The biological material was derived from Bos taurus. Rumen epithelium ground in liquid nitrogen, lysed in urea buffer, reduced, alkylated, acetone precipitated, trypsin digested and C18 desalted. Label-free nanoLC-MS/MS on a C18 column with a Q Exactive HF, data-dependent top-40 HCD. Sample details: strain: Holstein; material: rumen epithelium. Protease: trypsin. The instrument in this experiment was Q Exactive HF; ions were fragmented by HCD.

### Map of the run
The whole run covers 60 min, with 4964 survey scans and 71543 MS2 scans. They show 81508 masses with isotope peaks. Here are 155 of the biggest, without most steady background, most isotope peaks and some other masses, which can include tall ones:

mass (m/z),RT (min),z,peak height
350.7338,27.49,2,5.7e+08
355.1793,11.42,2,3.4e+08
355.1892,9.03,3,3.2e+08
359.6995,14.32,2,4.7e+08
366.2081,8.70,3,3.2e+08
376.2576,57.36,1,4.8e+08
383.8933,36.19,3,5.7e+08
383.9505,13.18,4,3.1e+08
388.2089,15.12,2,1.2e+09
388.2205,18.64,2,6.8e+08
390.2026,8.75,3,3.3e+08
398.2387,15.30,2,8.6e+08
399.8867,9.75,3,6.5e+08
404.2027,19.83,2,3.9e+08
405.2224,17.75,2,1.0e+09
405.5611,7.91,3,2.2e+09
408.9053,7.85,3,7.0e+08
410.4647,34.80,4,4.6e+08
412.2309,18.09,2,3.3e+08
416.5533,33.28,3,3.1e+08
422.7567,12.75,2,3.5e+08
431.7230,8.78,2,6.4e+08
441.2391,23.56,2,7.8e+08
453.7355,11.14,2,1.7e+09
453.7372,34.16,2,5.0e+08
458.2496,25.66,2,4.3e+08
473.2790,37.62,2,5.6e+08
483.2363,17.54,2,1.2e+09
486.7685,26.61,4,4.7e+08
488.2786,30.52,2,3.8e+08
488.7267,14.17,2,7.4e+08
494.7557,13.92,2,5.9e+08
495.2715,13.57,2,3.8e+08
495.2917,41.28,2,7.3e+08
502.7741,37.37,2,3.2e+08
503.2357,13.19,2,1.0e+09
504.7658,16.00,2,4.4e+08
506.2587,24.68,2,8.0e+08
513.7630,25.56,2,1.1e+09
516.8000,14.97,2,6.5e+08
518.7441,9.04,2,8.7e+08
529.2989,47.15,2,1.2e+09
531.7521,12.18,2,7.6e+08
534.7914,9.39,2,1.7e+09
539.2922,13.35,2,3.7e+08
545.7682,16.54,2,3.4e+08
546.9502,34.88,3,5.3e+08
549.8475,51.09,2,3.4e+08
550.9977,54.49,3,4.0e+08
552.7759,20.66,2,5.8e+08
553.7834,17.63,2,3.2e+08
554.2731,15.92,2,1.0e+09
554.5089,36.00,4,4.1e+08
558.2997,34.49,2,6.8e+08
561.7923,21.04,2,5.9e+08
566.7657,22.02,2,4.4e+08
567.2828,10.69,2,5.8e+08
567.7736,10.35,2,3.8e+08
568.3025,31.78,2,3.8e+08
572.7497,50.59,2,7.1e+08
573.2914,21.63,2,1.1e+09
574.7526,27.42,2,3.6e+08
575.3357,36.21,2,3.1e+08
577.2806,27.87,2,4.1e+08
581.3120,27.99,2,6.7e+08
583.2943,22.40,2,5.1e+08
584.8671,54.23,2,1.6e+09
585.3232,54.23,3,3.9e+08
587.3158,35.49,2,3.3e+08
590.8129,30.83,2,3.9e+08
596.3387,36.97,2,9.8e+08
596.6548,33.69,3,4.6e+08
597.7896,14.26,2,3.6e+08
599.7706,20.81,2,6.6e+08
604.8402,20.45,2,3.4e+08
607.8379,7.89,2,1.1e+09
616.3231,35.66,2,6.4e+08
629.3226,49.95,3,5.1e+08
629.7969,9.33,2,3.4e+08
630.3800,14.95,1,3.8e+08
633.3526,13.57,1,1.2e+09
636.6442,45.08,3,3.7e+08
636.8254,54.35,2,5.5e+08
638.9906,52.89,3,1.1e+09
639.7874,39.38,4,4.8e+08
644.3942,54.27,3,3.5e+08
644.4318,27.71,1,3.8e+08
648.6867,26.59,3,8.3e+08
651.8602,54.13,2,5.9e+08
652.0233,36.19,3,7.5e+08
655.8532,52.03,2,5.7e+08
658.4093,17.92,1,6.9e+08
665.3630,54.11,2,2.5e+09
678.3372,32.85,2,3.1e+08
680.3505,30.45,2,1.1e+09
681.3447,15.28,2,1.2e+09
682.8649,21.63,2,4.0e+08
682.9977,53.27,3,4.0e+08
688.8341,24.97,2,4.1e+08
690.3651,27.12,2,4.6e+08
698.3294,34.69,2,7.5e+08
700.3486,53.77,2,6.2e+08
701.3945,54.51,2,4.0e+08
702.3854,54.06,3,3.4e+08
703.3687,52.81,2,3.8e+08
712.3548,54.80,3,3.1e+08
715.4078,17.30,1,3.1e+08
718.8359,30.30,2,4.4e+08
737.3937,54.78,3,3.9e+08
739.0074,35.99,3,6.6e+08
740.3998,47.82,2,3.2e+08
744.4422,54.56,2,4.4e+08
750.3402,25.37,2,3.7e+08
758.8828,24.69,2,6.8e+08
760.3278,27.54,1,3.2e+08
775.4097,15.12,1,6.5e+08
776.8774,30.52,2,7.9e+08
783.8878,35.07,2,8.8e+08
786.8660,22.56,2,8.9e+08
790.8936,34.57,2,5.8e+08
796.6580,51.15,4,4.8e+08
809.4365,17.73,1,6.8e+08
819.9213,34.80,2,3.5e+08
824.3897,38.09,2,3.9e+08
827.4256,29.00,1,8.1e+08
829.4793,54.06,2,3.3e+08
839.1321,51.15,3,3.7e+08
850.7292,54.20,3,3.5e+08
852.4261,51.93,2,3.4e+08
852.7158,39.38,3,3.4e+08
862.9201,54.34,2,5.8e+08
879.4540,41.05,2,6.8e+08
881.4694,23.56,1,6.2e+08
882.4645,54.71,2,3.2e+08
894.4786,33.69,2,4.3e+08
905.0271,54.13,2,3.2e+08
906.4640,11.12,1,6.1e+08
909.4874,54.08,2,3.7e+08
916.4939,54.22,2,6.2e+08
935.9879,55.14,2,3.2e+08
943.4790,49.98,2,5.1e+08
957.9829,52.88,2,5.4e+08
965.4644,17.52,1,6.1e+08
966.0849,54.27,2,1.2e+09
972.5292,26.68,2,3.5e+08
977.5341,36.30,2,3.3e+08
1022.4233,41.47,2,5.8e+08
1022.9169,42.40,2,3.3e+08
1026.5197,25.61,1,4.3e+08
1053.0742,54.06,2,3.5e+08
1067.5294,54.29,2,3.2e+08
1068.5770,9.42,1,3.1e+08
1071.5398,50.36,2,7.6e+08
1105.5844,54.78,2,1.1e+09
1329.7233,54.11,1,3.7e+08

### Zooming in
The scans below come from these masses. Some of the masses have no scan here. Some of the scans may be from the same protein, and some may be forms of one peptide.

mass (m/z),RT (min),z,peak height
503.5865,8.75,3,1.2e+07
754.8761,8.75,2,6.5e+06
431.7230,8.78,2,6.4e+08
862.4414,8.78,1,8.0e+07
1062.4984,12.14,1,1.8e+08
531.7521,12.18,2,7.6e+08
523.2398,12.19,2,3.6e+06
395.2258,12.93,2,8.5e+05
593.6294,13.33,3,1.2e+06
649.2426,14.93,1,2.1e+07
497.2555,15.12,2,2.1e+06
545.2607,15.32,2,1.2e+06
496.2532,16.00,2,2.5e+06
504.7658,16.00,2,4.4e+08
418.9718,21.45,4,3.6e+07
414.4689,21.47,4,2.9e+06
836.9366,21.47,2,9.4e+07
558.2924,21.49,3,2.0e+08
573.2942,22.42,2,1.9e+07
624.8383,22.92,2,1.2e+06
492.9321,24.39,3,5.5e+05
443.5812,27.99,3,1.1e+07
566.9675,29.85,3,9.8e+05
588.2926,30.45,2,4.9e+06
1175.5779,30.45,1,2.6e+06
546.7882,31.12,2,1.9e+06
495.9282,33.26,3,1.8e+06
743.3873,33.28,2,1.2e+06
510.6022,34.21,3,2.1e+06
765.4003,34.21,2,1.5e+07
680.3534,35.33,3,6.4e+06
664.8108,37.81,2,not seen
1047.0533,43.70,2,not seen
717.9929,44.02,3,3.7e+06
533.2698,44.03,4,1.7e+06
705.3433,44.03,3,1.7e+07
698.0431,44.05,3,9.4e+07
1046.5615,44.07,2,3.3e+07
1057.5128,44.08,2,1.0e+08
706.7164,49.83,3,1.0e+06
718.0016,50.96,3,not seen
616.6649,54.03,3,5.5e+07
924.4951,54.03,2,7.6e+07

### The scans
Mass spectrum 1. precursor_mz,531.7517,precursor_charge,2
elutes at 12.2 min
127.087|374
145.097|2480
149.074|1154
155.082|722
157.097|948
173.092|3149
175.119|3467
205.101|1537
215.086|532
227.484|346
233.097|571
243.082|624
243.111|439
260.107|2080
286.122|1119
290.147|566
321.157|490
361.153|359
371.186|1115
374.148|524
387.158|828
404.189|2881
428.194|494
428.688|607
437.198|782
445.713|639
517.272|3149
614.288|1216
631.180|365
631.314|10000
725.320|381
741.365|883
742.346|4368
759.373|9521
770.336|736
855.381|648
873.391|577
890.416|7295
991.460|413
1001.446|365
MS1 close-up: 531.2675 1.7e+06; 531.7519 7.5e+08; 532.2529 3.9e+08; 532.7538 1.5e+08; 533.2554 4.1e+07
Peptide call: ATMQNLNDR - firm, 99%
From: Keratin, type I cytoskeletal 17 (KRT17, A1L595) (or a close relative)
Ion assignments: 175.119 = y1; 290.147 = y2; 404.189 = y3; 517.272 = y4; 631.314 = y5; 759.373 = y6; 890.416 = y7; 445.713 = y7²⁺; 991.460 = y8; 173.092 = b2; 387.158 = y3-NH3; 614.288 = y5-NH3; 741.365 = y6-H2O; 742.346 = y6-NH3; 371.186 = y6-H2O²⁺; 873.391 = y7-NH3; 437.198 = y7-NH3²⁺; 155.082 = b2-H2O; 286.122 = b3-H2O; 145.097 = a2; 205.101 = internal TM-CO; 215.086 = internal TM-H2O; 233.097 = internal TM; 243.111 = internal QN; 260.107 = internal MQ; 361.153 = internal TMQ; 374.148 = internal MQN

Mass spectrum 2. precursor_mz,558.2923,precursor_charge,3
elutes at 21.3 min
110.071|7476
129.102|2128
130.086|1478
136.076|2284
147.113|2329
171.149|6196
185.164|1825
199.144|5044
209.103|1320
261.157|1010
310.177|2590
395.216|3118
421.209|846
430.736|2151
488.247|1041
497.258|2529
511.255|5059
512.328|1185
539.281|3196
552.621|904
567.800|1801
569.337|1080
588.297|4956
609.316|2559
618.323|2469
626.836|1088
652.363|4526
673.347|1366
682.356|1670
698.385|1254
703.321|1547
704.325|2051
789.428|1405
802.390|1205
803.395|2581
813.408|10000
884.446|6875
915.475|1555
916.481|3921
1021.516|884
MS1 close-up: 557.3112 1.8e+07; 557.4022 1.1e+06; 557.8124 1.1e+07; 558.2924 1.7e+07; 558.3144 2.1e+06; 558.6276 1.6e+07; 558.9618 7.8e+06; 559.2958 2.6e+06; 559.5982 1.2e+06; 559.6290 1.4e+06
Peptide call: RLLEGEDAHLTQYK - firm, 99%
From: Keratin, type I cytoskeletal 17 (KRT17, A1L595) (or a close relative)
Ion assignments: 147.113 = y1; 310.177 = y2; 539.281 = y4; 652.363 = y5; 789.428 = y6; 395.216 = y6²⁺; 430.736 = y7²⁺; 488.247 = y8²⁺; 512.328 = b4; 569.337 = b5; 698.385 = b6; 813.408 = b7; 884.446 = b8; 1021.516 = b9; 511.255 = b9²⁺; 567.800 = b10²⁺; 618.323 = b11²⁺; 682.356 = b12²⁺; 129.102 = y1-H2O; 130.086 = y1-NH3; 421.209 = y3-NH3; 609.316 = b11-H2O²⁺; 673.347 = b12-H2O²⁺; 552.621 = p-NH3³⁺; 209.103 = internal AH; 110.071 = Imm-H; 136.076 = Imm-Y
Probable co-eluting peptide: VVIVDPETNK, charge 2, m/z 557.31; its peaks: 199.144 = b2; 261.157 = y2; 588.297 = y5; 703.321 = y6; 802.390 = y7; 915.475 = y8

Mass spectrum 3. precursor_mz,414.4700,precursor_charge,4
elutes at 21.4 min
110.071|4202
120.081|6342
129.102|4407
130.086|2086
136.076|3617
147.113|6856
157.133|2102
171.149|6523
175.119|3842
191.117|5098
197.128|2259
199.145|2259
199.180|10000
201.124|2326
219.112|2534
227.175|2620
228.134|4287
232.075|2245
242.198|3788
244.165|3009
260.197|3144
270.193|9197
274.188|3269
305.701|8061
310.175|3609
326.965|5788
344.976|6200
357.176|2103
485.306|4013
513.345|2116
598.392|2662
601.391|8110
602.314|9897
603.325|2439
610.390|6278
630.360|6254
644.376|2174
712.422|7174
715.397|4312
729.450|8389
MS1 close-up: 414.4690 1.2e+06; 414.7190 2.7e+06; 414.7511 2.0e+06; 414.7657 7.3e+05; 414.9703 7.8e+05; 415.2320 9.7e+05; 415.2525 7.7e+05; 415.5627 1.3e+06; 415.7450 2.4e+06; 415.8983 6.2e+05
Peptide call: RLLEGED[Dehydrated]AHLTQYK - speculative, 15% or RLLEGEDAHLT[Dehydrated]QYK - speculative, 15% or RLLEGE[Dehydrated]DAHLTQYK - speculative, 5% or RLLE[Dehydrated]GEDAHLTQYK - speculative, 5%
From: Keratin, type I cytoskeletal 17 (KRT17, A1L595) (or a close relative), if the peptide is right
Ion assignments (best match): 147.113 = y1; 310.175 = y2; 270.193 = b2; 129.102 = y1-H2O; 130.086 = y1-NH3; 242.198 = a2; 110.071 = Imm-H; 136.076 = Imm-Y

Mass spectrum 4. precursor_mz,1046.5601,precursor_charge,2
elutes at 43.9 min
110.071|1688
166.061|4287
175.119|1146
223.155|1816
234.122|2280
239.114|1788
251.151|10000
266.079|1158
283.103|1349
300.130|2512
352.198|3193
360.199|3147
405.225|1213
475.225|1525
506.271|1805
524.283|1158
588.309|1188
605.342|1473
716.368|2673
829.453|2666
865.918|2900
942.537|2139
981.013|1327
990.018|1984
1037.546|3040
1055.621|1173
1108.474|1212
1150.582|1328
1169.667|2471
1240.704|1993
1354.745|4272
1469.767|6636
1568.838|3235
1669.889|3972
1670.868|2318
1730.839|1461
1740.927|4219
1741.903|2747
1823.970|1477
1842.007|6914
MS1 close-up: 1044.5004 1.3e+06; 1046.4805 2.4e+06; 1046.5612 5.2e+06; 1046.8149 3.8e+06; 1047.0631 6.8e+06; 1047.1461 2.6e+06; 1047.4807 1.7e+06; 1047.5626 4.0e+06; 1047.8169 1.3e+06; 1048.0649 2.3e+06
Peptide call: IHTATVDNANLLLQIDNAR - firm, 99%
From: Keratin, type I cytoskeletal 17 (KRT17, A1L595) (or a close relative)
Ion assignments: 175.119 = y1; 360.199 = y3; 475.225 = y4; 588.309 = y5; 716.368 = y6; 829.453 = y7; 942.537 = y8; 1055.621 = y9; 1169.667 = y10; 1240.704 = y11; 1354.745 = y12; 1469.767 = y13; 1568.838 = y14; 1669.889 = y15; 1740.927 = y16; 990.018 = y18²⁺; 251.151 = b2; 352.198 = b3; 524.283 = b5; 1150.582 = b11; 1823.970 = y17-H2O; 981.013 = y18-H2O²⁺; 405.225 = b4-H2O; 506.271 = b5-H2O; 605.342 = b6-H2O; 223.155 = a2; 239.114 = internal HT; 300.130 = internal NAN; 110.071 = Imm-H

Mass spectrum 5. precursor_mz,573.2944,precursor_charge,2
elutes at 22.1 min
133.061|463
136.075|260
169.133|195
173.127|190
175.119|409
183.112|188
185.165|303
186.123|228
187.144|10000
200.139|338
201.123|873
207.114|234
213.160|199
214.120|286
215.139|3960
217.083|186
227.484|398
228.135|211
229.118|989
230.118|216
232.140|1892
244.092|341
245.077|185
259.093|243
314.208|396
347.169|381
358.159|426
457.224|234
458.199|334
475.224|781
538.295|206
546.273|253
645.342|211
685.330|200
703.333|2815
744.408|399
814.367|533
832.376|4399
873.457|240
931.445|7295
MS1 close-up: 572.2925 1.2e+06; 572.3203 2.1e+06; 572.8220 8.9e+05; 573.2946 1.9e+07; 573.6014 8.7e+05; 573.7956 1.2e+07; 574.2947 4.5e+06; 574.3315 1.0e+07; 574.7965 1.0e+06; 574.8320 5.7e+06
Peptide call: TIVEEVQDGR - firm, 99%
From: Keratin, type I cytoskeletal 17 (KRT17, A1L595) (or a close relative)
Ion assignments: 175.119 = y1; 232.140 = y2; 347.169 = y3; 475.224 = y4; 703.333 = y6; 832.376 = y7; 931.445 = y8; 215.139 = b2; 314.208 = b3; 458.199 = y4-NH3; 685.330 = y6-H2O; 814.367 = y7-H2O; 187.144 = a2; 185.165 = internal IV-CO; 200.139 = internal VQ-CO; 201.123 = internal VE-CO; 213.160 = internal IV; 228.135 = internal VQ; 229.118 = internal VE; 244.092 = internal QD; 259.093 = internal EE; 358.159 = internal VEE

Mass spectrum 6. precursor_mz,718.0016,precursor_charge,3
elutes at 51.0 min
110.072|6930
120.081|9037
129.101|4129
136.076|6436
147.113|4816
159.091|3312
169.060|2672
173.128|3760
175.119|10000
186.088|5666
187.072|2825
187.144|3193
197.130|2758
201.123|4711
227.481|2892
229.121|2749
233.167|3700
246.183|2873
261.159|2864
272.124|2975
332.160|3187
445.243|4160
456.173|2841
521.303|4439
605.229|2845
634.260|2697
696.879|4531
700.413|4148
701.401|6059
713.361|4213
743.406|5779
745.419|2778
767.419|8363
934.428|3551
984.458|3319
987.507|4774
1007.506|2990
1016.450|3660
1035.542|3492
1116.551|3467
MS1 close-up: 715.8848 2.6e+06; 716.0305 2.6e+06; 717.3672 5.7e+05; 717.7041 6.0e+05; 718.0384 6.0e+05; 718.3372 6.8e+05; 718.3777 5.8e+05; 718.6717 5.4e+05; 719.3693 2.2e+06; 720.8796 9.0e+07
Peptide call: GQVGGEINVEM[Oxidation]DAAPGVDLSR with a sodium ion in place of a proton (+21.982 Da) (unlocalised) - tentative, 40%
From: Keratin, type I cytoskeletal 17 (KRT17, A1L595) (or a close relative), if the peptide is right
Ion assignments: 175.119 = y1; 743.406 = y7; 934.428 = y18²⁺; 186.088 = b2; 169.060 = b2-NH3

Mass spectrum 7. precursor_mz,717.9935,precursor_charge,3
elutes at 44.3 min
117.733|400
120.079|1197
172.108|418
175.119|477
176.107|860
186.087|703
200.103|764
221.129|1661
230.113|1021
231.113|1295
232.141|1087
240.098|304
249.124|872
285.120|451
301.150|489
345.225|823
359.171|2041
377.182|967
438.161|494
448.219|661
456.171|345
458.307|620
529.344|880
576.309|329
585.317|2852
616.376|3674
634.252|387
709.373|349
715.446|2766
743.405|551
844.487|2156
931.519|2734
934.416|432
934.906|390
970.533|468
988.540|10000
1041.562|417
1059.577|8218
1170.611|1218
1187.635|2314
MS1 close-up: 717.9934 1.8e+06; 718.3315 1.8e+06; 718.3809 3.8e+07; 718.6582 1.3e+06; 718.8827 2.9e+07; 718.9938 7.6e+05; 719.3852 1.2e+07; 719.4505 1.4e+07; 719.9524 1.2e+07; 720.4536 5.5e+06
Peptide call: unidentified

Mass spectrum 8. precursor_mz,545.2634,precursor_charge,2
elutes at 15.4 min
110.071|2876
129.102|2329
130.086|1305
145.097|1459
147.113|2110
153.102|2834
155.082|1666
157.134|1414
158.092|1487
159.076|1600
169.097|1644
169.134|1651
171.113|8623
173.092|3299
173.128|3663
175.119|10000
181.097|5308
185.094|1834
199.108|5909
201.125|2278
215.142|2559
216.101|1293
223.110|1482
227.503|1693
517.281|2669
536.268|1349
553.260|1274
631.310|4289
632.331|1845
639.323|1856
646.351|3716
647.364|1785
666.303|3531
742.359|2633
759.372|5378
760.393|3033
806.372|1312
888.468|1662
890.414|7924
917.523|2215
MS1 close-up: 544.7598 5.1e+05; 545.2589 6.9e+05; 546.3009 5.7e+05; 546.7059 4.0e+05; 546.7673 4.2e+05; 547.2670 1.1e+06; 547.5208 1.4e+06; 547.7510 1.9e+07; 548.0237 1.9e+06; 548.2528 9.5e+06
Peptide call: QAMQNLNDR - good, 90%
From: a variant or close relative of Keratin, type I cytoskeletal 17 (KRT17, A1L595)
Ion assignments: 175.119 = y1; 631.310 = y5; 759.372 = y6; 890.414 = y7; 158.092 = y1-NH3

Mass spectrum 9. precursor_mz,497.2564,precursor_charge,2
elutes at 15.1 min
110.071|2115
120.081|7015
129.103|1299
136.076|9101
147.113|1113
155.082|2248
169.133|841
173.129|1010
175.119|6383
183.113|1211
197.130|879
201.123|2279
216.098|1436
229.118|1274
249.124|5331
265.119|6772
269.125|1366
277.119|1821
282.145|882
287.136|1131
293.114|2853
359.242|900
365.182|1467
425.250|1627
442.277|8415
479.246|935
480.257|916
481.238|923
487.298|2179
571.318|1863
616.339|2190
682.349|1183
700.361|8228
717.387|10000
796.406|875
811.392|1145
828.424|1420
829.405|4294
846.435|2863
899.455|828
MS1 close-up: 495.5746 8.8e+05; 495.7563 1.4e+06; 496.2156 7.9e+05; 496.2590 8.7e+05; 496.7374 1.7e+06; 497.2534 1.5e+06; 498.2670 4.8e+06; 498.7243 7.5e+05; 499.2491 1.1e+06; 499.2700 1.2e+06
Peptide call: FETEQALR - firm, 99%
From: Keratin, type I cytoskeletal 17 (KRT17, A1L595) (or a close relative)
Ion assignments: 175.119 = y1; 359.242 = y3; 487.298 = y4; 616.339 = y5; 717.387 = y6; 846.435 = y7; 277.119 = b2; 700.361 = y6-NH3; 828.424 = y7-H2O; 829.405 = y7-NH3; 249.124 = a2; 120.081 = Imm-F

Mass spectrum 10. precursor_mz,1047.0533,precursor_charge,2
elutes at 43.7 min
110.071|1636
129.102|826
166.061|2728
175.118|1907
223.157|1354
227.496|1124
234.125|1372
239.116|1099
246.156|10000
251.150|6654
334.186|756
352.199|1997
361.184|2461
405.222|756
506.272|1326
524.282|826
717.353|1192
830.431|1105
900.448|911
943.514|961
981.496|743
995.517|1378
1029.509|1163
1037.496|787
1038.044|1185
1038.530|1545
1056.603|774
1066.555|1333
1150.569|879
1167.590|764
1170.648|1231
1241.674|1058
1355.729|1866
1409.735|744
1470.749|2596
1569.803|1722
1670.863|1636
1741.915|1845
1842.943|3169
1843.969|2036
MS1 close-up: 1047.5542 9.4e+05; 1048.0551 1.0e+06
Compared with scan 4, this peptide measures about 0.99 Da heavier. Recurring here: that scan's b2, b3, b5, b11 and y1. Moved by the same mass: scan 4's y3 to 361.184, y6 to 717.353, y7 to 830.431, y8 to 943.514, y9 to 1056.603.
Peptide call: IHTATVDNANLLLQIDN[Deamidated]AR - firm, 99%
From: Keratin, type I cytoskeletal 17 (KRT17, A1L595) (or a close relative)
Ion assignments: 175.118 = y1; 246.156 = y2; 361.184 = y3; 717.353 = y6; 830.431 = y7; 943.514 = y8; 1056.603 = y9; 1170.648 = y10; 1241.674 = y11; 1355.729 = y12; 1470.749 = y13; 1569.803 = y14; 1670.863 = y15; 1741.915 = y16; 1842.943 = y17; 251.150 = b2; 352.199 = b3; 524.282 = b5; 1037.496 = b10; 1150.569 = b11; 981.496 = y18-H2O²⁺; 334.186 = b3-H2O; 405.222 = b4-H2O; 506.272 = b5-H2O; 223.157 = a2; 1038.044 = p-H2O²⁺; 1038.530 = p-NH3²⁺; 110.071 = Imm-H

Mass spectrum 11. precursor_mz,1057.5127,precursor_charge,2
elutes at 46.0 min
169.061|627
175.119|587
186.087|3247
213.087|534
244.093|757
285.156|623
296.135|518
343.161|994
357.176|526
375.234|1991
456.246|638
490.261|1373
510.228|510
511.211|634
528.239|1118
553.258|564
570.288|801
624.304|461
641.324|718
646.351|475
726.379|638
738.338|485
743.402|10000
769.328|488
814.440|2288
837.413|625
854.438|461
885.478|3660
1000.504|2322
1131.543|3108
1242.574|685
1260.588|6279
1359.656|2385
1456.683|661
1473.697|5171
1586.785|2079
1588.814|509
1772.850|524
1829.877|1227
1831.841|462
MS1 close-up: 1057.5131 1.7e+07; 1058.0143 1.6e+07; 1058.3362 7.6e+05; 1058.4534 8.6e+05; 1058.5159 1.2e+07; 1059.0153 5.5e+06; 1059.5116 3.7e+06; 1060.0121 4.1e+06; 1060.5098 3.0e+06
Peptide call: GQVGGEINVEMDAAPGVDLSR - firm, 99%
From: Keratin, type I cytoskeletal 17 (KRT17, A1L595) (or a close relative)
Ion assignments: 175.119 = y1; 375.234 = y3; 490.261 = y4; 646.351 = y6; 743.402 = y7; 814.440 = y8; 885.478 = y9; 1000.504 = y10; 1131.543 = y11; 1260.588 = y12; 1359.656 = y13; 1473.697 = y14; 1586.785 = y15; 1772.850 = y17; 1829.877 = y18; 186.087 = b2; 285.156 = b3; 528.239 = b6; 641.324 = b7; 854.438 = b9; 726.379 = y7-NH3; 1242.574 = y12-H2O; 1456.683 = y14-NH3; 169.061 = b2-NH3; 510.228 = b6-H2O; 511.211 = b6-NH3; 624.304 = b7-NH3; 738.338 = b8-NH3; 837.413 = b9-NH3; 244.093 = internal GGE; 343.161 = internal NVE; 357.176 = internal EIN; 456.246 = internal EINV

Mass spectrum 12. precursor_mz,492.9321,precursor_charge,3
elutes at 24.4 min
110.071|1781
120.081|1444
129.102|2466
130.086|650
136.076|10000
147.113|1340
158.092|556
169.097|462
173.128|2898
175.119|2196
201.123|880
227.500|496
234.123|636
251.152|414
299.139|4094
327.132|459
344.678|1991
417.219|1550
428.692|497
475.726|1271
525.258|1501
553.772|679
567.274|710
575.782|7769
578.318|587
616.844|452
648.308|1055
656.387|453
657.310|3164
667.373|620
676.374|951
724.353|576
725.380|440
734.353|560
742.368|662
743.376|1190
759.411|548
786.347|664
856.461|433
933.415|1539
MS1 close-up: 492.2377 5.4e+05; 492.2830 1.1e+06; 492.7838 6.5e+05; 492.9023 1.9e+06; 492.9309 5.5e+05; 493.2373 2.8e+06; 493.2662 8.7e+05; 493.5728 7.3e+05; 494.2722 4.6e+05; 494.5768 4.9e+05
Peptide call: [Acetyl]-TTTIRHFSSGSIK - good, 90%
From: Keratin, type I cytoskeletal 17 (KRT17, A1L595) (or a close relative)
Ion assignments: 147.113 = y1; 578.318 = y6; 725.380 = y7; 616.844 = y11²⁺; 667.373 = y12²⁺; 129.102 = y1-H2O; 130.086 = y1-NH3; 110.071 = Imm-H; 120.081 = Imm-F

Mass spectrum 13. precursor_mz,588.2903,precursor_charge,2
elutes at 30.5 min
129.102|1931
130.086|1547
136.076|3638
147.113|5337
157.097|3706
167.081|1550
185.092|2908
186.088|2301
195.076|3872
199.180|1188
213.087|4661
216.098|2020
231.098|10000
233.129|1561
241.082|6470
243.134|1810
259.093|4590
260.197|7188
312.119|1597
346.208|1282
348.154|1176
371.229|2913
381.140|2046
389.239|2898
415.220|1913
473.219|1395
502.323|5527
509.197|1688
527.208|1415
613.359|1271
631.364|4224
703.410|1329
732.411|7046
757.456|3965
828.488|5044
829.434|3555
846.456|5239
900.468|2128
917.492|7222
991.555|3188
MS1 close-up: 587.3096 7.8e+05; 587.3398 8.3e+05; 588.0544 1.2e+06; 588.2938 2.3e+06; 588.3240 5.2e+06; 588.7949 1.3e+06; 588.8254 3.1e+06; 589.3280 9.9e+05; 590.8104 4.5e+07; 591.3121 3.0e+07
Peptide call: EEANTELELK - firm, 99%
From: Keratin, type I cytoskeletal 17 (KRT17, A1L595) (or a close relative)
Ion assignments: 147.113 = y1; 260.197 = y2; 389.239 = y3; 502.323 = y4; 631.364 = y5; 732.411 = y6; 846.456 = y7; 917.492 = y8; 259.093 = b2; 129.102 = y1-H2O; 130.086 = y1-NH3; 371.229 = y3-H2O; 613.359 = y5-H2O; 829.434 = y7-NH3; 415.220 = y7-NH3²⁺; 900.468 = y8-NH3; 241.082 = b2-H2O; 312.119 = b3-H2O; 527.208 = b5-H2O; 231.098 = a2; 186.088 = internal AN; 216.098 = internal NT; 243.134 = internal EL

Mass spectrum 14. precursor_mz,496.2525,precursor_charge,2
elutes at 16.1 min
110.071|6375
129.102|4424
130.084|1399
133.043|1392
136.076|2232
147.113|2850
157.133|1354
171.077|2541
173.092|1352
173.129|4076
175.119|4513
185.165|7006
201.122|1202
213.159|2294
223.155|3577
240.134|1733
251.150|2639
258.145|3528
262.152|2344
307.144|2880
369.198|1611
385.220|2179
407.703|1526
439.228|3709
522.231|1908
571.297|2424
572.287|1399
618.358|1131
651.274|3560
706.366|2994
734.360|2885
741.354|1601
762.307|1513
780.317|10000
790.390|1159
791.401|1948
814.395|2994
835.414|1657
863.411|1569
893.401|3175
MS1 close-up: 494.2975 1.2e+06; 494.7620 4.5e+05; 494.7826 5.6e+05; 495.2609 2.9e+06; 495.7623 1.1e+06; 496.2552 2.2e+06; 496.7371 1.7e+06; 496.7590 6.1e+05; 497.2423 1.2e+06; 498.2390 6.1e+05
Peptide call: IRDWYQ[Ammonia-loss]K - good, 90%
From: Keratin, type I cytoskeletal 17 (KRT17, A1L595) (or a close relative)
Ion assignments: 147.113 = y1; 258.145 = y2; 385.220 = b3; 571.297 = b4; 734.360 = b5; 129.102 = y1-H2O; 130.084 = y1-NH3; 240.134 = y2-H2O; 706.366 = a5; 136.076 = Imm-Y

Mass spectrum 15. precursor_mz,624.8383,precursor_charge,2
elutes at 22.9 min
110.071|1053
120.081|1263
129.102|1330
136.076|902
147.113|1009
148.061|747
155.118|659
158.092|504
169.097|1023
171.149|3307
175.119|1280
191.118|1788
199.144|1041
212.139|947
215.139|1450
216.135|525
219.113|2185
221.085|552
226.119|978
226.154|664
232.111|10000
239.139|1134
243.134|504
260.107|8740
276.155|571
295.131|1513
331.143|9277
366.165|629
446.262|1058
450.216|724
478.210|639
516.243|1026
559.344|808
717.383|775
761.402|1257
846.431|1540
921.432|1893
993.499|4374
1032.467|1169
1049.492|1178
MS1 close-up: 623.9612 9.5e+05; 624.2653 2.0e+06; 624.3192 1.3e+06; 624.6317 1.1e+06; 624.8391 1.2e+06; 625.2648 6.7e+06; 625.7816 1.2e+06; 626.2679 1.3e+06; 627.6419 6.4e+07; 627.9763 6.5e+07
Peptide call: [Delta:H(2)C(2)]-TKFETEQALR - speculative, 35%
From: Keratin, type I cytoskeletal 17 (KRT17, A1L595) (or a close relative), if the peptide is right
Ion assignments: 175.119 = y1; 717.383 = y6; 846.431 = y7; 993.499 = y8; 158.092 = y1-NH3; 239.139 = b2-NH3; 120.081 = Imm-F

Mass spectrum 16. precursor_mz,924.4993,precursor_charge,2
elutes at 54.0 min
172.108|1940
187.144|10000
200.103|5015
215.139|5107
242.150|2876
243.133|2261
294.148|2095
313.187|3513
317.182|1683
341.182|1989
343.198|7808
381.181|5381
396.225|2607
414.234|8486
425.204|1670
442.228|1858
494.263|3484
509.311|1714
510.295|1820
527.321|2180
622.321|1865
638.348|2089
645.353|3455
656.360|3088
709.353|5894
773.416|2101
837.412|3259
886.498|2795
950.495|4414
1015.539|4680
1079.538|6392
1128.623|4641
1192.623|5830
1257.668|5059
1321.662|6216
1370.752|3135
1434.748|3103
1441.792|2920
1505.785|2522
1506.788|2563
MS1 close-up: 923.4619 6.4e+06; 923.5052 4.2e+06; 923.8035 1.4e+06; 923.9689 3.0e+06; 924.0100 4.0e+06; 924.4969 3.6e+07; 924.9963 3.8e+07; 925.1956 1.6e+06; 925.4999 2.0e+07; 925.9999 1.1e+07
Peptide call: TLQALEIELQSQLSM[Oxidation]K - firm, 99%
From: Keratin, type I cytoskeletal 17 (KRT17, A1L595) (or a close relative)
Ion assignments: 294.148 = y2; 381.181 = y3; 494.263 = y4; 622.321 = y5; 709.353 = y6; 837.412 = y7; 950.495 = y8; 1079.538 = y9; 1192.623 = y10; 1321.662 = y11; 1434.748 = y12; 1505.785 = y13; 215.139 = b2; 343.198 = b3; 414.234 = b4; 527.321 = b5; 656.360 = b6; 317.182 = y3-CH4SO; 645.353 = y6-CH4SO; 773.416 = y7-CH4SO; 886.498 = y8-CH4SO; 1015.539 = y9-CH4SO; 1128.623 = y10-CH4SO; 1257.668 = y11-CH4SO; 1370.752 = y12-CH4SO; 1441.792 = y13-CH4SO; 396.225 = b4-H2O; 509.311 = b5-H2O; 510.295 = b5-NH3; 638.348 = b6-H2O; 187.144 = a2; 172.108 = internal QA-CO; 200.103 = internal QA; 242.150 = internal LQ; 243.133 = internal LE; 313.187 = internal LQA; 442.228 = internal QALE; 1506.788 = y13+i

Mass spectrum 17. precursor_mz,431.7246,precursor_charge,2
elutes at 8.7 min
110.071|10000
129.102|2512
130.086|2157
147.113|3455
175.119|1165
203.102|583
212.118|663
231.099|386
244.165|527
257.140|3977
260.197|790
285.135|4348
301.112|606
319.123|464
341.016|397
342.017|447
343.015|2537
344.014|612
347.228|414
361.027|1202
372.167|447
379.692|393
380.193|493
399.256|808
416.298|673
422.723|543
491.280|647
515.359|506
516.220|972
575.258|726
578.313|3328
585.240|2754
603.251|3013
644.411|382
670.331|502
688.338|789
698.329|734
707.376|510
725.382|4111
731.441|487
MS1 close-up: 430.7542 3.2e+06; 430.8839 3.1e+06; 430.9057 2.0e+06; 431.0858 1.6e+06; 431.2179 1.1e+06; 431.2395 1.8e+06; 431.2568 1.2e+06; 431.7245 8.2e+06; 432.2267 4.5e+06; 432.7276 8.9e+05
Against scan 12, the neutral mass is about 614.34 Da lighter. Recurring here: scan 12's y1, y6 and y7.
Peptide call: HFSSGSIK - firm, 99%
From: Keratin, type I cytoskeletal 17 (KRT17, A1L595) (or a close relative)
Ion assignments: 147.113 = y1; 260.197 = y2; 347.228 = y3; 491.280 = y5; 578.313 = y6; 725.382 = y7; 285.135 = b2; 372.167 = b3; 516.220 = b5; 603.251 = b6; 129.102 = y1-H2O; 130.086 = y1-NH3; 707.376 = y7-H2O; 585.240 = b6-H2O; 698.329 = b7-H2O; 257.140 = a2; 575.258 = a6; 422.723 = p-H2O²⁺; 319.123 = internal SSGS; 110.071 = Imm-H

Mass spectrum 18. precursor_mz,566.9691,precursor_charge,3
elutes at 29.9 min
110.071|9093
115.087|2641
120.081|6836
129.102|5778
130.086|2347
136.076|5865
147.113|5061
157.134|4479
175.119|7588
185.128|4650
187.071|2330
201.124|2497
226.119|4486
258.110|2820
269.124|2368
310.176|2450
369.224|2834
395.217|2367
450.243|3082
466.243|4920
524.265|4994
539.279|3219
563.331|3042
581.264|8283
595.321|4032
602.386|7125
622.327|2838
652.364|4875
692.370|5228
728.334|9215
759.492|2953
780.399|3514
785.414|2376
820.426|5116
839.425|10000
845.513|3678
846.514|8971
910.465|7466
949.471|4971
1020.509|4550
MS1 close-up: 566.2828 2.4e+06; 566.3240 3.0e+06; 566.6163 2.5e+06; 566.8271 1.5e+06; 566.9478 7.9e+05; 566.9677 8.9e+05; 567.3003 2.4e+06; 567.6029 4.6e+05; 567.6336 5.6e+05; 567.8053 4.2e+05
Peptide call: [Delta:H(2)C(2)]-RLLEGEDAHLTQYK - speculative, 30%
From: Keratin, type I cytoskeletal 17 (KRT17, A1L595) (or a close relative), if the peptide is right
Ion assignments: 147.113 = y1; 310.176 = y2; 539.279 = y4; 652.364 = y5; 395.217 = y6²⁺; 839.425 = b7; 910.465 = b8; 524.265 = b9²⁺; 129.102 = y1-H2O; 130.086 = y1-NH3; 622.327 = b11-H2O²⁺; 110.071 = Imm-H; 136.076 = Imm-Y

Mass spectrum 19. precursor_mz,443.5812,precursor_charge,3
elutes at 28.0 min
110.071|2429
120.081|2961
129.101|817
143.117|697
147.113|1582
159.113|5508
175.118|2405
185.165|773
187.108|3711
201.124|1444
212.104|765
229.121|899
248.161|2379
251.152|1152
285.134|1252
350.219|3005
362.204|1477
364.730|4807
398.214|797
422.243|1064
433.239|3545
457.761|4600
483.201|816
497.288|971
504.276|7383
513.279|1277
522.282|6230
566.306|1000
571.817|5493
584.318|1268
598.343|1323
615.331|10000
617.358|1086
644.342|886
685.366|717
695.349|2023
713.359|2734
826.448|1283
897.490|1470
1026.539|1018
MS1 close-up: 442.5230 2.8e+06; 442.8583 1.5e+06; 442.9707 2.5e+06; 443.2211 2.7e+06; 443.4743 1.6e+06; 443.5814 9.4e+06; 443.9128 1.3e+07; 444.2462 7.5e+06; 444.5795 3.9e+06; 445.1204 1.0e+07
Peptide call: VSVEADINGLRR - firm, 99%
From: Keratin, type I cytoskeletal 17 (KRT17, A1L595) (or a close relative)
Ion assignments: 175.118 = y1; 364.730 = y6²⁺; 422.243 = y7²⁺; 457.761 = y8²⁺; 522.282 = y9²⁺; 571.817 = y10²⁺; 615.331 = y11²⁺; 187.108 = b2; 598.343 = y5-NH3; 826.448 = y7-NH3; 897.490 = y8-NH3; 1026.539 = y9-NH3; 513.279 = y9-H2O²⁺; 159.113 = a2

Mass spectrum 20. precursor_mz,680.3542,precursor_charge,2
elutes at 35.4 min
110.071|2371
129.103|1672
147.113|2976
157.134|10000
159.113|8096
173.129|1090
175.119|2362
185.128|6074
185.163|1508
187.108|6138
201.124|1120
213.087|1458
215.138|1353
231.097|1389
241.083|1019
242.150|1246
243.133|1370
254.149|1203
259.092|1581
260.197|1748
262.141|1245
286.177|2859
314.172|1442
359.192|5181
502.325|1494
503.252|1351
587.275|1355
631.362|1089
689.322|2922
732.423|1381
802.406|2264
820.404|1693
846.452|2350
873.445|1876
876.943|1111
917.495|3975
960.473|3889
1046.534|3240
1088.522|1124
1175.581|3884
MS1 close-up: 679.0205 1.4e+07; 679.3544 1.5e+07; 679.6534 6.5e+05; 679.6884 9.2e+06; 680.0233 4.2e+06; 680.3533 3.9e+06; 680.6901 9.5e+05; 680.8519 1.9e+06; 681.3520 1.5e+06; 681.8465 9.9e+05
Compared with scan 13, this peptide measures about 184.13 Da heavier. Shared peaks include that scan's y1, y2, y4, y5, y6, y7 and y8.
Peptide call: ALEEANTELELK - firm, 99%
From: Keratin, type I cytoskeletal 17 (KRT17, A1L595) (or a close relative)
Ion assignments: 147.113 = y1; 260.197 = y2; 502.325 = y4; 631.362 = y5; 732.423 = y6; 846.452 = y7; 917.495 = y8; 1046.534 = y9; 1175.581 = y10; 185.128 = b2; 314.172 = b3; 129.103 = y1-H2O; 157.134 = a2; 286.177 = a3; 213.087 = internal TE-H2O; 215.138 = internal LE-CO; 231.097 = internal TE; 241.083 = internal EE-H2O; 243.133 = internal LE; 259.092 = internal EE

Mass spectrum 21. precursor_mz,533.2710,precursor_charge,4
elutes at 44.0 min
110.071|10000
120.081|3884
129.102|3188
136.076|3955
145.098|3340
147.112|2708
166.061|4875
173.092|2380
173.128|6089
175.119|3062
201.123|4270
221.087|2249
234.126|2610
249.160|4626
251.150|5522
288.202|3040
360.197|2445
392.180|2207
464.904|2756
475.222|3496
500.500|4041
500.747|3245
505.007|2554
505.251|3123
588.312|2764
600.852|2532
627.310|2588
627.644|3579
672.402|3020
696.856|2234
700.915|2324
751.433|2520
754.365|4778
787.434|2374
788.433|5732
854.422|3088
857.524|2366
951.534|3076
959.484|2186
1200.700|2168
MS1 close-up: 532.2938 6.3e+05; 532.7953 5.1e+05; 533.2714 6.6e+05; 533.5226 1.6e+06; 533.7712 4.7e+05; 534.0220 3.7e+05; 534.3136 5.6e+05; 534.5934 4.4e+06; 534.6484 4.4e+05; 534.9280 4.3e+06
Peptide call: IHTATVDNANLLLQIDNAR + a calcium ion in place of two protons (+37.947 Da) (site open) - tentative, 40%
From: Keratin, type I cytoskeletal 17 (KRT17, A1L595) (or a close relative), if the peptide is right
Ion assignments: 175.119 = y1; 360.197 = y3; 475.222 = y4; 588.312 = y5; 754.365 = y13²⁺; 854.422 = y15²⁺; 251.150 = b2; 110.071 = Imm-H

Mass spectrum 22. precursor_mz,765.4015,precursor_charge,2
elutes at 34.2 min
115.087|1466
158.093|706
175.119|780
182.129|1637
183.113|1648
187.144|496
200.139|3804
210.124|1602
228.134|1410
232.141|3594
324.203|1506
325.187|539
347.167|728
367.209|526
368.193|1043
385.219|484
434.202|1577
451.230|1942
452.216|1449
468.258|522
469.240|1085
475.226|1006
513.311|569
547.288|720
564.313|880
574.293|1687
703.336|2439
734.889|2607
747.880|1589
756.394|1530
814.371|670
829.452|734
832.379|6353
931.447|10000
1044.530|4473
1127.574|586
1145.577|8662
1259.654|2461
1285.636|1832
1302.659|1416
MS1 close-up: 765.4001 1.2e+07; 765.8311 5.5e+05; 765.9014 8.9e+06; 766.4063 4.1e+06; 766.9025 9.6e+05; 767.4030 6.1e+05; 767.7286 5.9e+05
Compared with scan 5, the neutral mass is about 384.21 Da heavier. Shared peaks include scan 5's y1, y2, y3, y4, y6, y7 and y8.
Peptide call: QVR[Deamidated]TIVEEVQDGR - good, 90%
From: Keratin, type I cytoskeletal 17 (KRT17, A1L595) (or a close relative)
Ion assignments: 175.119 = y1; 232.141 = y2; 347.167 = y3; 475.226 = y4; 574.293 = y5; 703.336 = y6; 832.379 = y7; 931.447 = y8; 1044.530 = y9; 1145.577 = y10; 1302.659 = y11; 228.134 = b2; 385.219 = b3; 158.093 = y1-NH3; 814.371 = y7-H2O; 1127.574 = y10-H2O; 1285.636 = y11-NH3; 210.124 = b2-H2O; 367.209 = b3-H2O; 368.193 = b3-NH3; 468.258 = b4-H2O; 469.240 = b4-NH3; 200.139 = a2; 756.394 = p-H2O²⁺

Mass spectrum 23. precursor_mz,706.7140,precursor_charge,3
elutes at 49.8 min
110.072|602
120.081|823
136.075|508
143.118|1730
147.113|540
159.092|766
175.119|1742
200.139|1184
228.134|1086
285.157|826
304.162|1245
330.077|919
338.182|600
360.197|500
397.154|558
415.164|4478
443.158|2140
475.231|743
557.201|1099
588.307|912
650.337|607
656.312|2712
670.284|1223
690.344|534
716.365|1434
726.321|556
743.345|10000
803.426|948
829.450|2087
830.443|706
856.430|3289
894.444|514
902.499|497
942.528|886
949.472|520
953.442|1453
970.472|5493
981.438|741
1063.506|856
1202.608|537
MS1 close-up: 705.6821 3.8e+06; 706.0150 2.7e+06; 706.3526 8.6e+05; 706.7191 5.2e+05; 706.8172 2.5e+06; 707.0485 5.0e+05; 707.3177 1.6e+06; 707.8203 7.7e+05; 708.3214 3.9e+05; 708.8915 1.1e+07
Relative to scan 4, the neutral mass is about 26.01 Da heavier. The peaks in common include scan 4's y1, y3, y4, y5, y6, y7 and y8.
Peptide call: [Delta:H(2)C(2)]-IHTATVDNANLLLQIDNAR - fair, 80%
From: Keratin, type I cytoskeletal 17 (KRT17, A1L595) (or a close relative), if the peptide is right
Ion assignments: 175.119 = y1; 360.197 = y3; 475.231 = y4; 588.307 = y5; 716.365 = y6; 829.450 = y7; 942.528 = y8; 949.472 = b9; 1063.506 = b10; 110.072 = Imm-H

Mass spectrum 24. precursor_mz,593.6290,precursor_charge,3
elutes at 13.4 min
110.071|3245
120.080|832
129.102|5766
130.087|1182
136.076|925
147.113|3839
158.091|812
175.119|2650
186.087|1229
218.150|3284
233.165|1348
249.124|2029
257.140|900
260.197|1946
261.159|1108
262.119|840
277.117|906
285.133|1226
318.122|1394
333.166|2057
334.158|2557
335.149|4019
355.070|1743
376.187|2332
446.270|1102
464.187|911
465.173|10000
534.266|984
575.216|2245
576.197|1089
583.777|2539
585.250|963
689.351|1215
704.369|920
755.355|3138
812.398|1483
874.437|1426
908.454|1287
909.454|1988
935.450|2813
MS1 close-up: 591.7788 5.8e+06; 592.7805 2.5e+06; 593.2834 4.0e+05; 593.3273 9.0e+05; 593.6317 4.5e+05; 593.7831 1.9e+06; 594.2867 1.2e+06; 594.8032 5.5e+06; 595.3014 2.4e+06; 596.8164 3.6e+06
Peptide call: HFSSGSIKGSSGLAGGSSR - good, 90%
From: Keratin, type I cytoskeletal 17 (KRT17, A1L595) (or a close relative)
Ion assignments: 175.119 = y1; 534.266 = y6; 704.369 = y8; 935.450 = y11; 285.133 = b2; 158.091 = y1-NH3; 812.398 = y18-H2O²⁺; 585.250 = b6-H2O; 257.140 = a2; 186.087 = internal AGG; 110.071 = Imm-H; 120.080 = Imm-F

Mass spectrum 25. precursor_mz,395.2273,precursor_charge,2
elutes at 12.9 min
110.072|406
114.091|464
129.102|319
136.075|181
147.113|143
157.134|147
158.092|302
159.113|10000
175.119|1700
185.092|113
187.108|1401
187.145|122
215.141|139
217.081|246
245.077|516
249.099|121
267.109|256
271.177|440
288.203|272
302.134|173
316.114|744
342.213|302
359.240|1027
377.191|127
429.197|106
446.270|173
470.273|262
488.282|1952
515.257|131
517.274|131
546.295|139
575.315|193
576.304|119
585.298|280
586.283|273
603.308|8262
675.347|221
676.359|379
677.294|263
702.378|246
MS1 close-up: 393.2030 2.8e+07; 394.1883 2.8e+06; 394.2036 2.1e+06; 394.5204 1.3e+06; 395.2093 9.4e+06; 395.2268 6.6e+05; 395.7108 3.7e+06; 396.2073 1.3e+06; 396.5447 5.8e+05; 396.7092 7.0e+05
Peptide call: LTESAIR - firm, 99%
From: a variant or close relative of Nesprin-2 (SYNE2, F1MF78)
Ion assignments: 175.119 = y1; 288.203 = y2; 359.240 = y3; 446.270 = y4; 575.315 = y5; 676.359 = y6; 215.141 = b2; 158.092 = y1-NH3; 271.177 = y2-NH3; 342.213 = y3-NH3; 187.145 = a2
Probable co-eluting peptide: SVDEALR, charge 2, m/z 395.21; its peaks: 187.108 = b2; 302.134 = b3; 488.282 = y4; 603.308 = y5; 702.378 = y6

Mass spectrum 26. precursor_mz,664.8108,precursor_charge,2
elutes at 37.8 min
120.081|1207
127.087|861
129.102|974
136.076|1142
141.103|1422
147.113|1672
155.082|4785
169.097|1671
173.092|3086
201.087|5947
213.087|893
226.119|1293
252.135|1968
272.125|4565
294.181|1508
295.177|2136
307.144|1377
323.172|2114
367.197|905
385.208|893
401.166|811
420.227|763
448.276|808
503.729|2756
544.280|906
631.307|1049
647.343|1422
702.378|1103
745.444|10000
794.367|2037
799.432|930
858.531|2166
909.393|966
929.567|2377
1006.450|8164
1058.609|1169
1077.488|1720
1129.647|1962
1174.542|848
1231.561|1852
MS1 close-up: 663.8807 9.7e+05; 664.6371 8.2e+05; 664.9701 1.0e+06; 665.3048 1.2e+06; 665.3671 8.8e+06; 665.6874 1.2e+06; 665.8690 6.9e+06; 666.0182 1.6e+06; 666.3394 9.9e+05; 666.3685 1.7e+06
Peptide call: PGPAPDYSSYFK - firm, 99%
From: Keratin, type I cytoskeletal 17 (KRT17, A1L595) (or a close relative)
Ion assignments: 147.113 = y1; 294.181 = y2; 544.280 = y4; 631.307 = y5; 794.367 = y6; 909.393 = y7; 1006.450 = y8; 503.729 = y8²⁺; 1077.488 = y9; 1174.542 = y10; 1231.561 = y11; 155.082 = b2; 252.135 = b3; 323.172 = b4; 420.227 = b5; 129.102 = y1-H2O; 127.087 = a2; 295.177 = a4; 141.103 = internal PA-CO; 169.097 = internal PA; 213.087 = internal PD; 226.119 = internal GPA; 120.081 = Imm-F; 136.076 = Imm-Y

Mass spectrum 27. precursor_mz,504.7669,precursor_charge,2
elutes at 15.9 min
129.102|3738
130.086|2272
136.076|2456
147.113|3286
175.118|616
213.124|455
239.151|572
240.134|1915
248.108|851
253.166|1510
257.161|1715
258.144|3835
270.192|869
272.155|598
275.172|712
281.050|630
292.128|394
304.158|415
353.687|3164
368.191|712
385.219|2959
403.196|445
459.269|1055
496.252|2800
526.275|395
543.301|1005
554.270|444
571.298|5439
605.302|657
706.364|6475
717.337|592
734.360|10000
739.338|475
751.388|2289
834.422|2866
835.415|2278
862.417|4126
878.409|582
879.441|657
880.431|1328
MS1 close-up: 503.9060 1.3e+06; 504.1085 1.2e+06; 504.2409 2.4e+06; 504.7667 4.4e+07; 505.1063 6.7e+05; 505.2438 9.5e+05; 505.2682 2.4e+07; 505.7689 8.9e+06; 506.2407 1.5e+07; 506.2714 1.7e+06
Compared with scan 14, the neutral mass is about 17.03 Da heavier. The peaks in common include that scan's b3, b4, b5 and y1. Shifted by that mass: scan 14's y2 to 275.172.
Peptide call: IRDWYQK - firm, 99%
From: Keratin, type I cytoskeletal 17 (KRT17, A1L595) (or a close relative)
Ion assignments: 147.113 = y1; 275.172 = y2; 739.338 = y5; 270.192 = b2; 385.219 = b3; 571.298 = b4; 734.360 = b5; 862.417 = b6; 129.102 = y1-H2O; 130.086 = y1-NH3; 257.161 = y2-H2O; 258.144 = y2-NH3; 878.409 = y6-NH3; 253.166 = b2-NH3; 368.191 = b3-NH3; 554.270 = b4-NH3; 717.337 = b5-NH3; 543.301 = a4; 706.364 = a5; 834.422 = a6; 496.252 = p-NH3²⁺; 292.128 = internal YQ; 136.076 = Imm-Y

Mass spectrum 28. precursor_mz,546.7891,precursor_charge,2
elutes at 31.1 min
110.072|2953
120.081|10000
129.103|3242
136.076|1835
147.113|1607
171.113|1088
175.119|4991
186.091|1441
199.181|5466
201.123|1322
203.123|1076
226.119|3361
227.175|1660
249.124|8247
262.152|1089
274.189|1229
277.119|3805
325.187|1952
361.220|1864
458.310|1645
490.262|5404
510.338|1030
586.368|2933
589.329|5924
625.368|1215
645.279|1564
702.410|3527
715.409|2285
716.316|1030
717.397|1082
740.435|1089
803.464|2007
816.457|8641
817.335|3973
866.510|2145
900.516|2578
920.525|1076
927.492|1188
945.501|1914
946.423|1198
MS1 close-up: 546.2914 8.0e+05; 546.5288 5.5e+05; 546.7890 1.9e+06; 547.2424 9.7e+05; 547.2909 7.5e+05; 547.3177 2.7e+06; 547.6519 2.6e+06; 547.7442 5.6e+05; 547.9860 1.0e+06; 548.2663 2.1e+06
Against scan 9, the neutral mass is about 99.07 Da heavier. Recurring here: scan 9's b2. Shifted by that mass: scan 9's y1 to 274.189 (y2 here), y3 to 458.310 (y4 here), y4 to 586.368 (y5 here), y5 to 715.409 (y6 here), y6 to 816.457 (y7 here).
Peptide call: FETEQALRV - firm, 99%
From: Keratin, type I cytoskeletal 17 (KRT17, A1L595) (or a close relative)
Ion assignments: 274.189 = y2; 458.310 = y4; 586.368 = y5; 715.409 = y6; 816.457 = y7; 945.501 = y8; 277.119 = b2; 927.492 = y8-H2O; 249.124 = a2; 120.081 = Imm-F

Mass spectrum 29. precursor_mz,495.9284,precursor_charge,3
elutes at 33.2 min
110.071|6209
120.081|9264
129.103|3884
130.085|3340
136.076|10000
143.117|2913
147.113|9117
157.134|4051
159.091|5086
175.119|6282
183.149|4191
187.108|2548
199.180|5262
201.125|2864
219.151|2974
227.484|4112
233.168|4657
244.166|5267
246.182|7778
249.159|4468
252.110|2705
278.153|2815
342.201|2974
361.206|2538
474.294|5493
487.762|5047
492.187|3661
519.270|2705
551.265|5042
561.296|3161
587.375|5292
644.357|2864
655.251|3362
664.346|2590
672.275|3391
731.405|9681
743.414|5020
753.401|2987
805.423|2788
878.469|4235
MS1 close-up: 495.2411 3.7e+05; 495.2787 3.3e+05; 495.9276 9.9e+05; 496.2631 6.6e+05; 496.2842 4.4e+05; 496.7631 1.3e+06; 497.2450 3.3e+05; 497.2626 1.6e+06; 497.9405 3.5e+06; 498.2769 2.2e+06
Peptide call: QNHEYQVLLDVK - firm, 99%
From: a variant or close relative of Keratin, type I cytoskeletal 17 (KRT17, A1L595)
Ion assignments: 147.113 = y1; 246.182 = y2; 361.206 = y3; 474.294 = y4; 587.375 = y5; 672.275 = b5; 129.103 = y1-H2O; 130.085 = y1-NH3; 492.187 = b4-NH3; 655.251 = b5-NH3; 342.201 = internal LLD; 110.071 = Imm-H; 136.076 = Imm-Y

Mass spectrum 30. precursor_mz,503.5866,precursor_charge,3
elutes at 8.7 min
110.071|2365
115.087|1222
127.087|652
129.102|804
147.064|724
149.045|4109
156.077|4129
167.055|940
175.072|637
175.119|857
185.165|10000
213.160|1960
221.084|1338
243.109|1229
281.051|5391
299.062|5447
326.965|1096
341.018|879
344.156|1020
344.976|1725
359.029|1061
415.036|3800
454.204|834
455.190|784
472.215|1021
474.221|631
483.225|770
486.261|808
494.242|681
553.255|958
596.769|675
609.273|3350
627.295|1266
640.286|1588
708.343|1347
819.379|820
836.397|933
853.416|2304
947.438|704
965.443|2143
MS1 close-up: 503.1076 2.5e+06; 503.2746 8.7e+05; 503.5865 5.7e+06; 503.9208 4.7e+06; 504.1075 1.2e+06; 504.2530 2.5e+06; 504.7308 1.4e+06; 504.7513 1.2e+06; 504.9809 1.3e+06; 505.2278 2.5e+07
Peptide call: VISSR[Deamidated]EQVHQTSH - good, 90%
From: Keratin, type I cytoskeletal 17 (KRT17, A1L595) (or a close relative)
Ion assignments: 156.077 = y1; 243.109 = y2; 344.156 = y3; 472.215 = y4; 609.273 = y5; 708.343 = y6; 836.397 = y7; 965.443 = y8; 483.225 = y8²⁺; 213.160 = b2; 454.204 = y4-H2O; 455.190 = y4-NH3; 819.379 = y7-NH3; 947.438 = y8-H2O; 474.221 = y8-H2O²⁺; 553.255 = y9-NH3²⁺; 596.769 = y10-NH3²⁺; 640.286 = y11-NH3²⁺; 185.165 = a2; 175.072 = internal SS; 110.071 = Imm-H

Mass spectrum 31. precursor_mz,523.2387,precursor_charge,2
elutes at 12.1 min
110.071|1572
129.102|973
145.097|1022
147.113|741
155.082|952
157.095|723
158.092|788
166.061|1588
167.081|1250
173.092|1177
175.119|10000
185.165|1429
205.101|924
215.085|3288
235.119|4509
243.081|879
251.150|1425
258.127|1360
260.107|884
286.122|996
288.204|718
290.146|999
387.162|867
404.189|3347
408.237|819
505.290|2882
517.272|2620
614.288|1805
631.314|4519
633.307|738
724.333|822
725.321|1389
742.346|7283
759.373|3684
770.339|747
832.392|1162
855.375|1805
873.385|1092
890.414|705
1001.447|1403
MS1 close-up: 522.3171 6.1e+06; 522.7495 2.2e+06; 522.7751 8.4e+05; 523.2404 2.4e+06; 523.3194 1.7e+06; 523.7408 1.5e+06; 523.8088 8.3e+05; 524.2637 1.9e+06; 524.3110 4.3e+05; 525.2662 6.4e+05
Relative to scan 1, the neutral mass is about 17.03 Da lighter. Shared peaks include that scan's b2, y1, y2, y3, y4 and y5. Moved by the same mass: that scan's y6 to 742.346, y7 to 873.385.
Peptide call: ATMQ[Ammonia-loss]NLNDR - fair, 70% or ATMQN[Ammonia-loss]LNDR - speculative, 5%
From: Keratin, type I cytoskeletal 17 (KRT17, A1L595) (or a close relative), if the peptide is right
Ion assignments (best match): 175.119 = y1; 290.146 = y2; 404.189 = y3; 517.272 = y4; 631.314 = y5; 742.346 = y6; 873.385 = y7; 173.092 = b2; 158.092 = y1-NH3; 387.162 = y3-NH3; 614.288 = y5-NH3; 724.333 = y6-H2O; 725.321 = y6-NH3; 855.375 = y7-H2O; 155.082 = b2-H2O; 286.122 = b3-H2O; 145.097 = a2; 215.085 = internal MQ[Ammonia-loss]-CO; 243.081 = internal MQ[Ammonia-loss]

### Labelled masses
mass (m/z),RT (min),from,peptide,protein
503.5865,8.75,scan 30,VISSR[Deamidated]EQVHQTSH,KRT17 (or a close relative)
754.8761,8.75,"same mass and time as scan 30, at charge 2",VISSR[Deamidated]EQVHQTSH,KRT17 (or a close relative)
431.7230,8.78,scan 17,HFSSGSIK,KRT17 (or a close relative)
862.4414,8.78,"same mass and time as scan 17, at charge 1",HFSSGSIK,KRT17 (or a close relative)
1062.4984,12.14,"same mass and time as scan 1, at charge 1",ATMQNLNDR,KRT17 (or a close relative)
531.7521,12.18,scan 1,ATMQNLNDR,KRT17 (or a close relative)
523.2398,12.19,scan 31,ATMQ[Ammonia-loss]NLNDR (uncertain),"KRT17 (or a close relative), if the peptide is right"
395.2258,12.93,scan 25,LTESAIR,a variant or close relative of SYNE2
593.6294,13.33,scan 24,HFSSGSIKGSSGLAGGSSR,KRT17 (or a close relative)
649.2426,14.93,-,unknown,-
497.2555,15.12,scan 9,FETEQALR,KRT17 (or a close relative)
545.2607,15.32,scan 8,QAMQNLNDR,a variant or close relative of KRT17
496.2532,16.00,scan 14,IRDWYQ[Ammonia-loss]K,KRT17 (or a close relative)
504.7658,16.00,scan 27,IRDWYQK,KRT17 (or a close relative)
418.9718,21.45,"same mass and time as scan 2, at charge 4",RLLEGEDAHLTQYK,KRT17 (or a close relative)
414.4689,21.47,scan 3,RLLEGED[Dehydrated]AHLTQYK (only a guess),"KRT17 (or a close relative), if the peptide is right"
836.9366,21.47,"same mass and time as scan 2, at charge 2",RLLEGEDAHLTQYK,KRT17 (or a close relative)
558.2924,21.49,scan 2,RLLEGEDAHLTQYK,KRT17 (or a close relative)
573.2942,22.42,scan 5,TIVEEVQDGR,KRT17 (or a close relative)
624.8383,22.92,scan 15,[Delta:H(2)C(2)]-TKFETEQALR (only a guess),"KRT17 (or a close relative), if the peptide is right"
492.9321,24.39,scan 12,[Acetyl]-TTTIRHFSSGSIK,KRT17 (or a close relative)
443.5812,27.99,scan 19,VSVEADINGLRR,KRT17 (or a close relative)
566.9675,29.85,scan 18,[Delta:H(2)C(2)]-RLLEGEDAHLTQYK (only a guess),"KRT17 (or a close relative), if the peptide is right"
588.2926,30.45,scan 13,EEANTELELK,KRT17 (or a close relative)
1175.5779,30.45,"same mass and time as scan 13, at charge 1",EEANTELELK,KRT17 (or a close relative)
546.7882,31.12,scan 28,FETEQALRV,KRT17 (or a close relative)
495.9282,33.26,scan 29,QNHEYQVLLDVK,a variant or close relative of KRT17
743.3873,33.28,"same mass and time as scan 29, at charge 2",QNHEYQVLLDVK,a variant or close relative of KRT17
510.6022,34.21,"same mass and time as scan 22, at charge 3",QVR[Deamidated]TIVEEVQDGR,KRT17 (or a close relative)
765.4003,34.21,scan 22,QVR[Deamidated]TIVEEVQDGR,KRT17 (or a close relative)
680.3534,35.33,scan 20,ALEEANTELELK,KRT17 (or a close relative)
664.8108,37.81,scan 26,PGPAPDYSSYFK,KRT17 (or a close relative)
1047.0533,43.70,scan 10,IHTATVDNANLLLQIDN[Deamidated]AR,KRT17 (or a close relative)
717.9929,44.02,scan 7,unknown,-
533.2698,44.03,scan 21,IHTATVDNANLLLQIDNAR with a calcium ion in place of two protons (+37.947 Da) (unlocalised) (only a guess),"KRT17 (or a close relative), if the peptide is right"
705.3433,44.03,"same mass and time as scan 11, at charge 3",GQVGGEINVEMDAAPGVDLSR,KRT17 (or a close relative)
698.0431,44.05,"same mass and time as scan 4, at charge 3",IHTATVDNANLLLQIDNAR,KRT17 (or a close relative)
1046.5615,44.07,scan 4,IHTATVDNANLLLQIDNAR,KRT17 (or a close relative)
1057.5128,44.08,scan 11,GQVGGEINVEMDAAPGVDLSR,KRT17 (or a close relative)
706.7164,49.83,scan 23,[Delta:H(2)C(2)]-IHTATVDNANLLLQIDNAR (uncertain),"KRT17 (or a close relative), if the peptide is right"
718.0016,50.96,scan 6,"GQVGGEINVEM[Oxidation]DAAPGVDLSR plus a sodium ion in place of a proton (+21.982 Da), site not determined (only a guess)","KRT17 (or a close relative), if the peptide is right"
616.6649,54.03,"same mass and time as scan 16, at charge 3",TLQALEIELQSQLSM[Oxidation]K,KRT17 (or a close relative)
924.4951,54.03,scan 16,TLQALEIELQSQLSM[Oxidation]K,KRT17 (or a close relative)

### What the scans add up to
- Scans 1, 2, 4, 5, 8, 9, 10, 11, 12, 13, 14, 16, 17, 19, 20, 22, 24, 26, 27, 28, 29 and 30: 20 peptides of Keratin, type I cytoskeletal 17 (KRT17, A1L595) or of its close relatives. Scans 3, 6, 15, 18, 21, 23 and 31 may belong here too.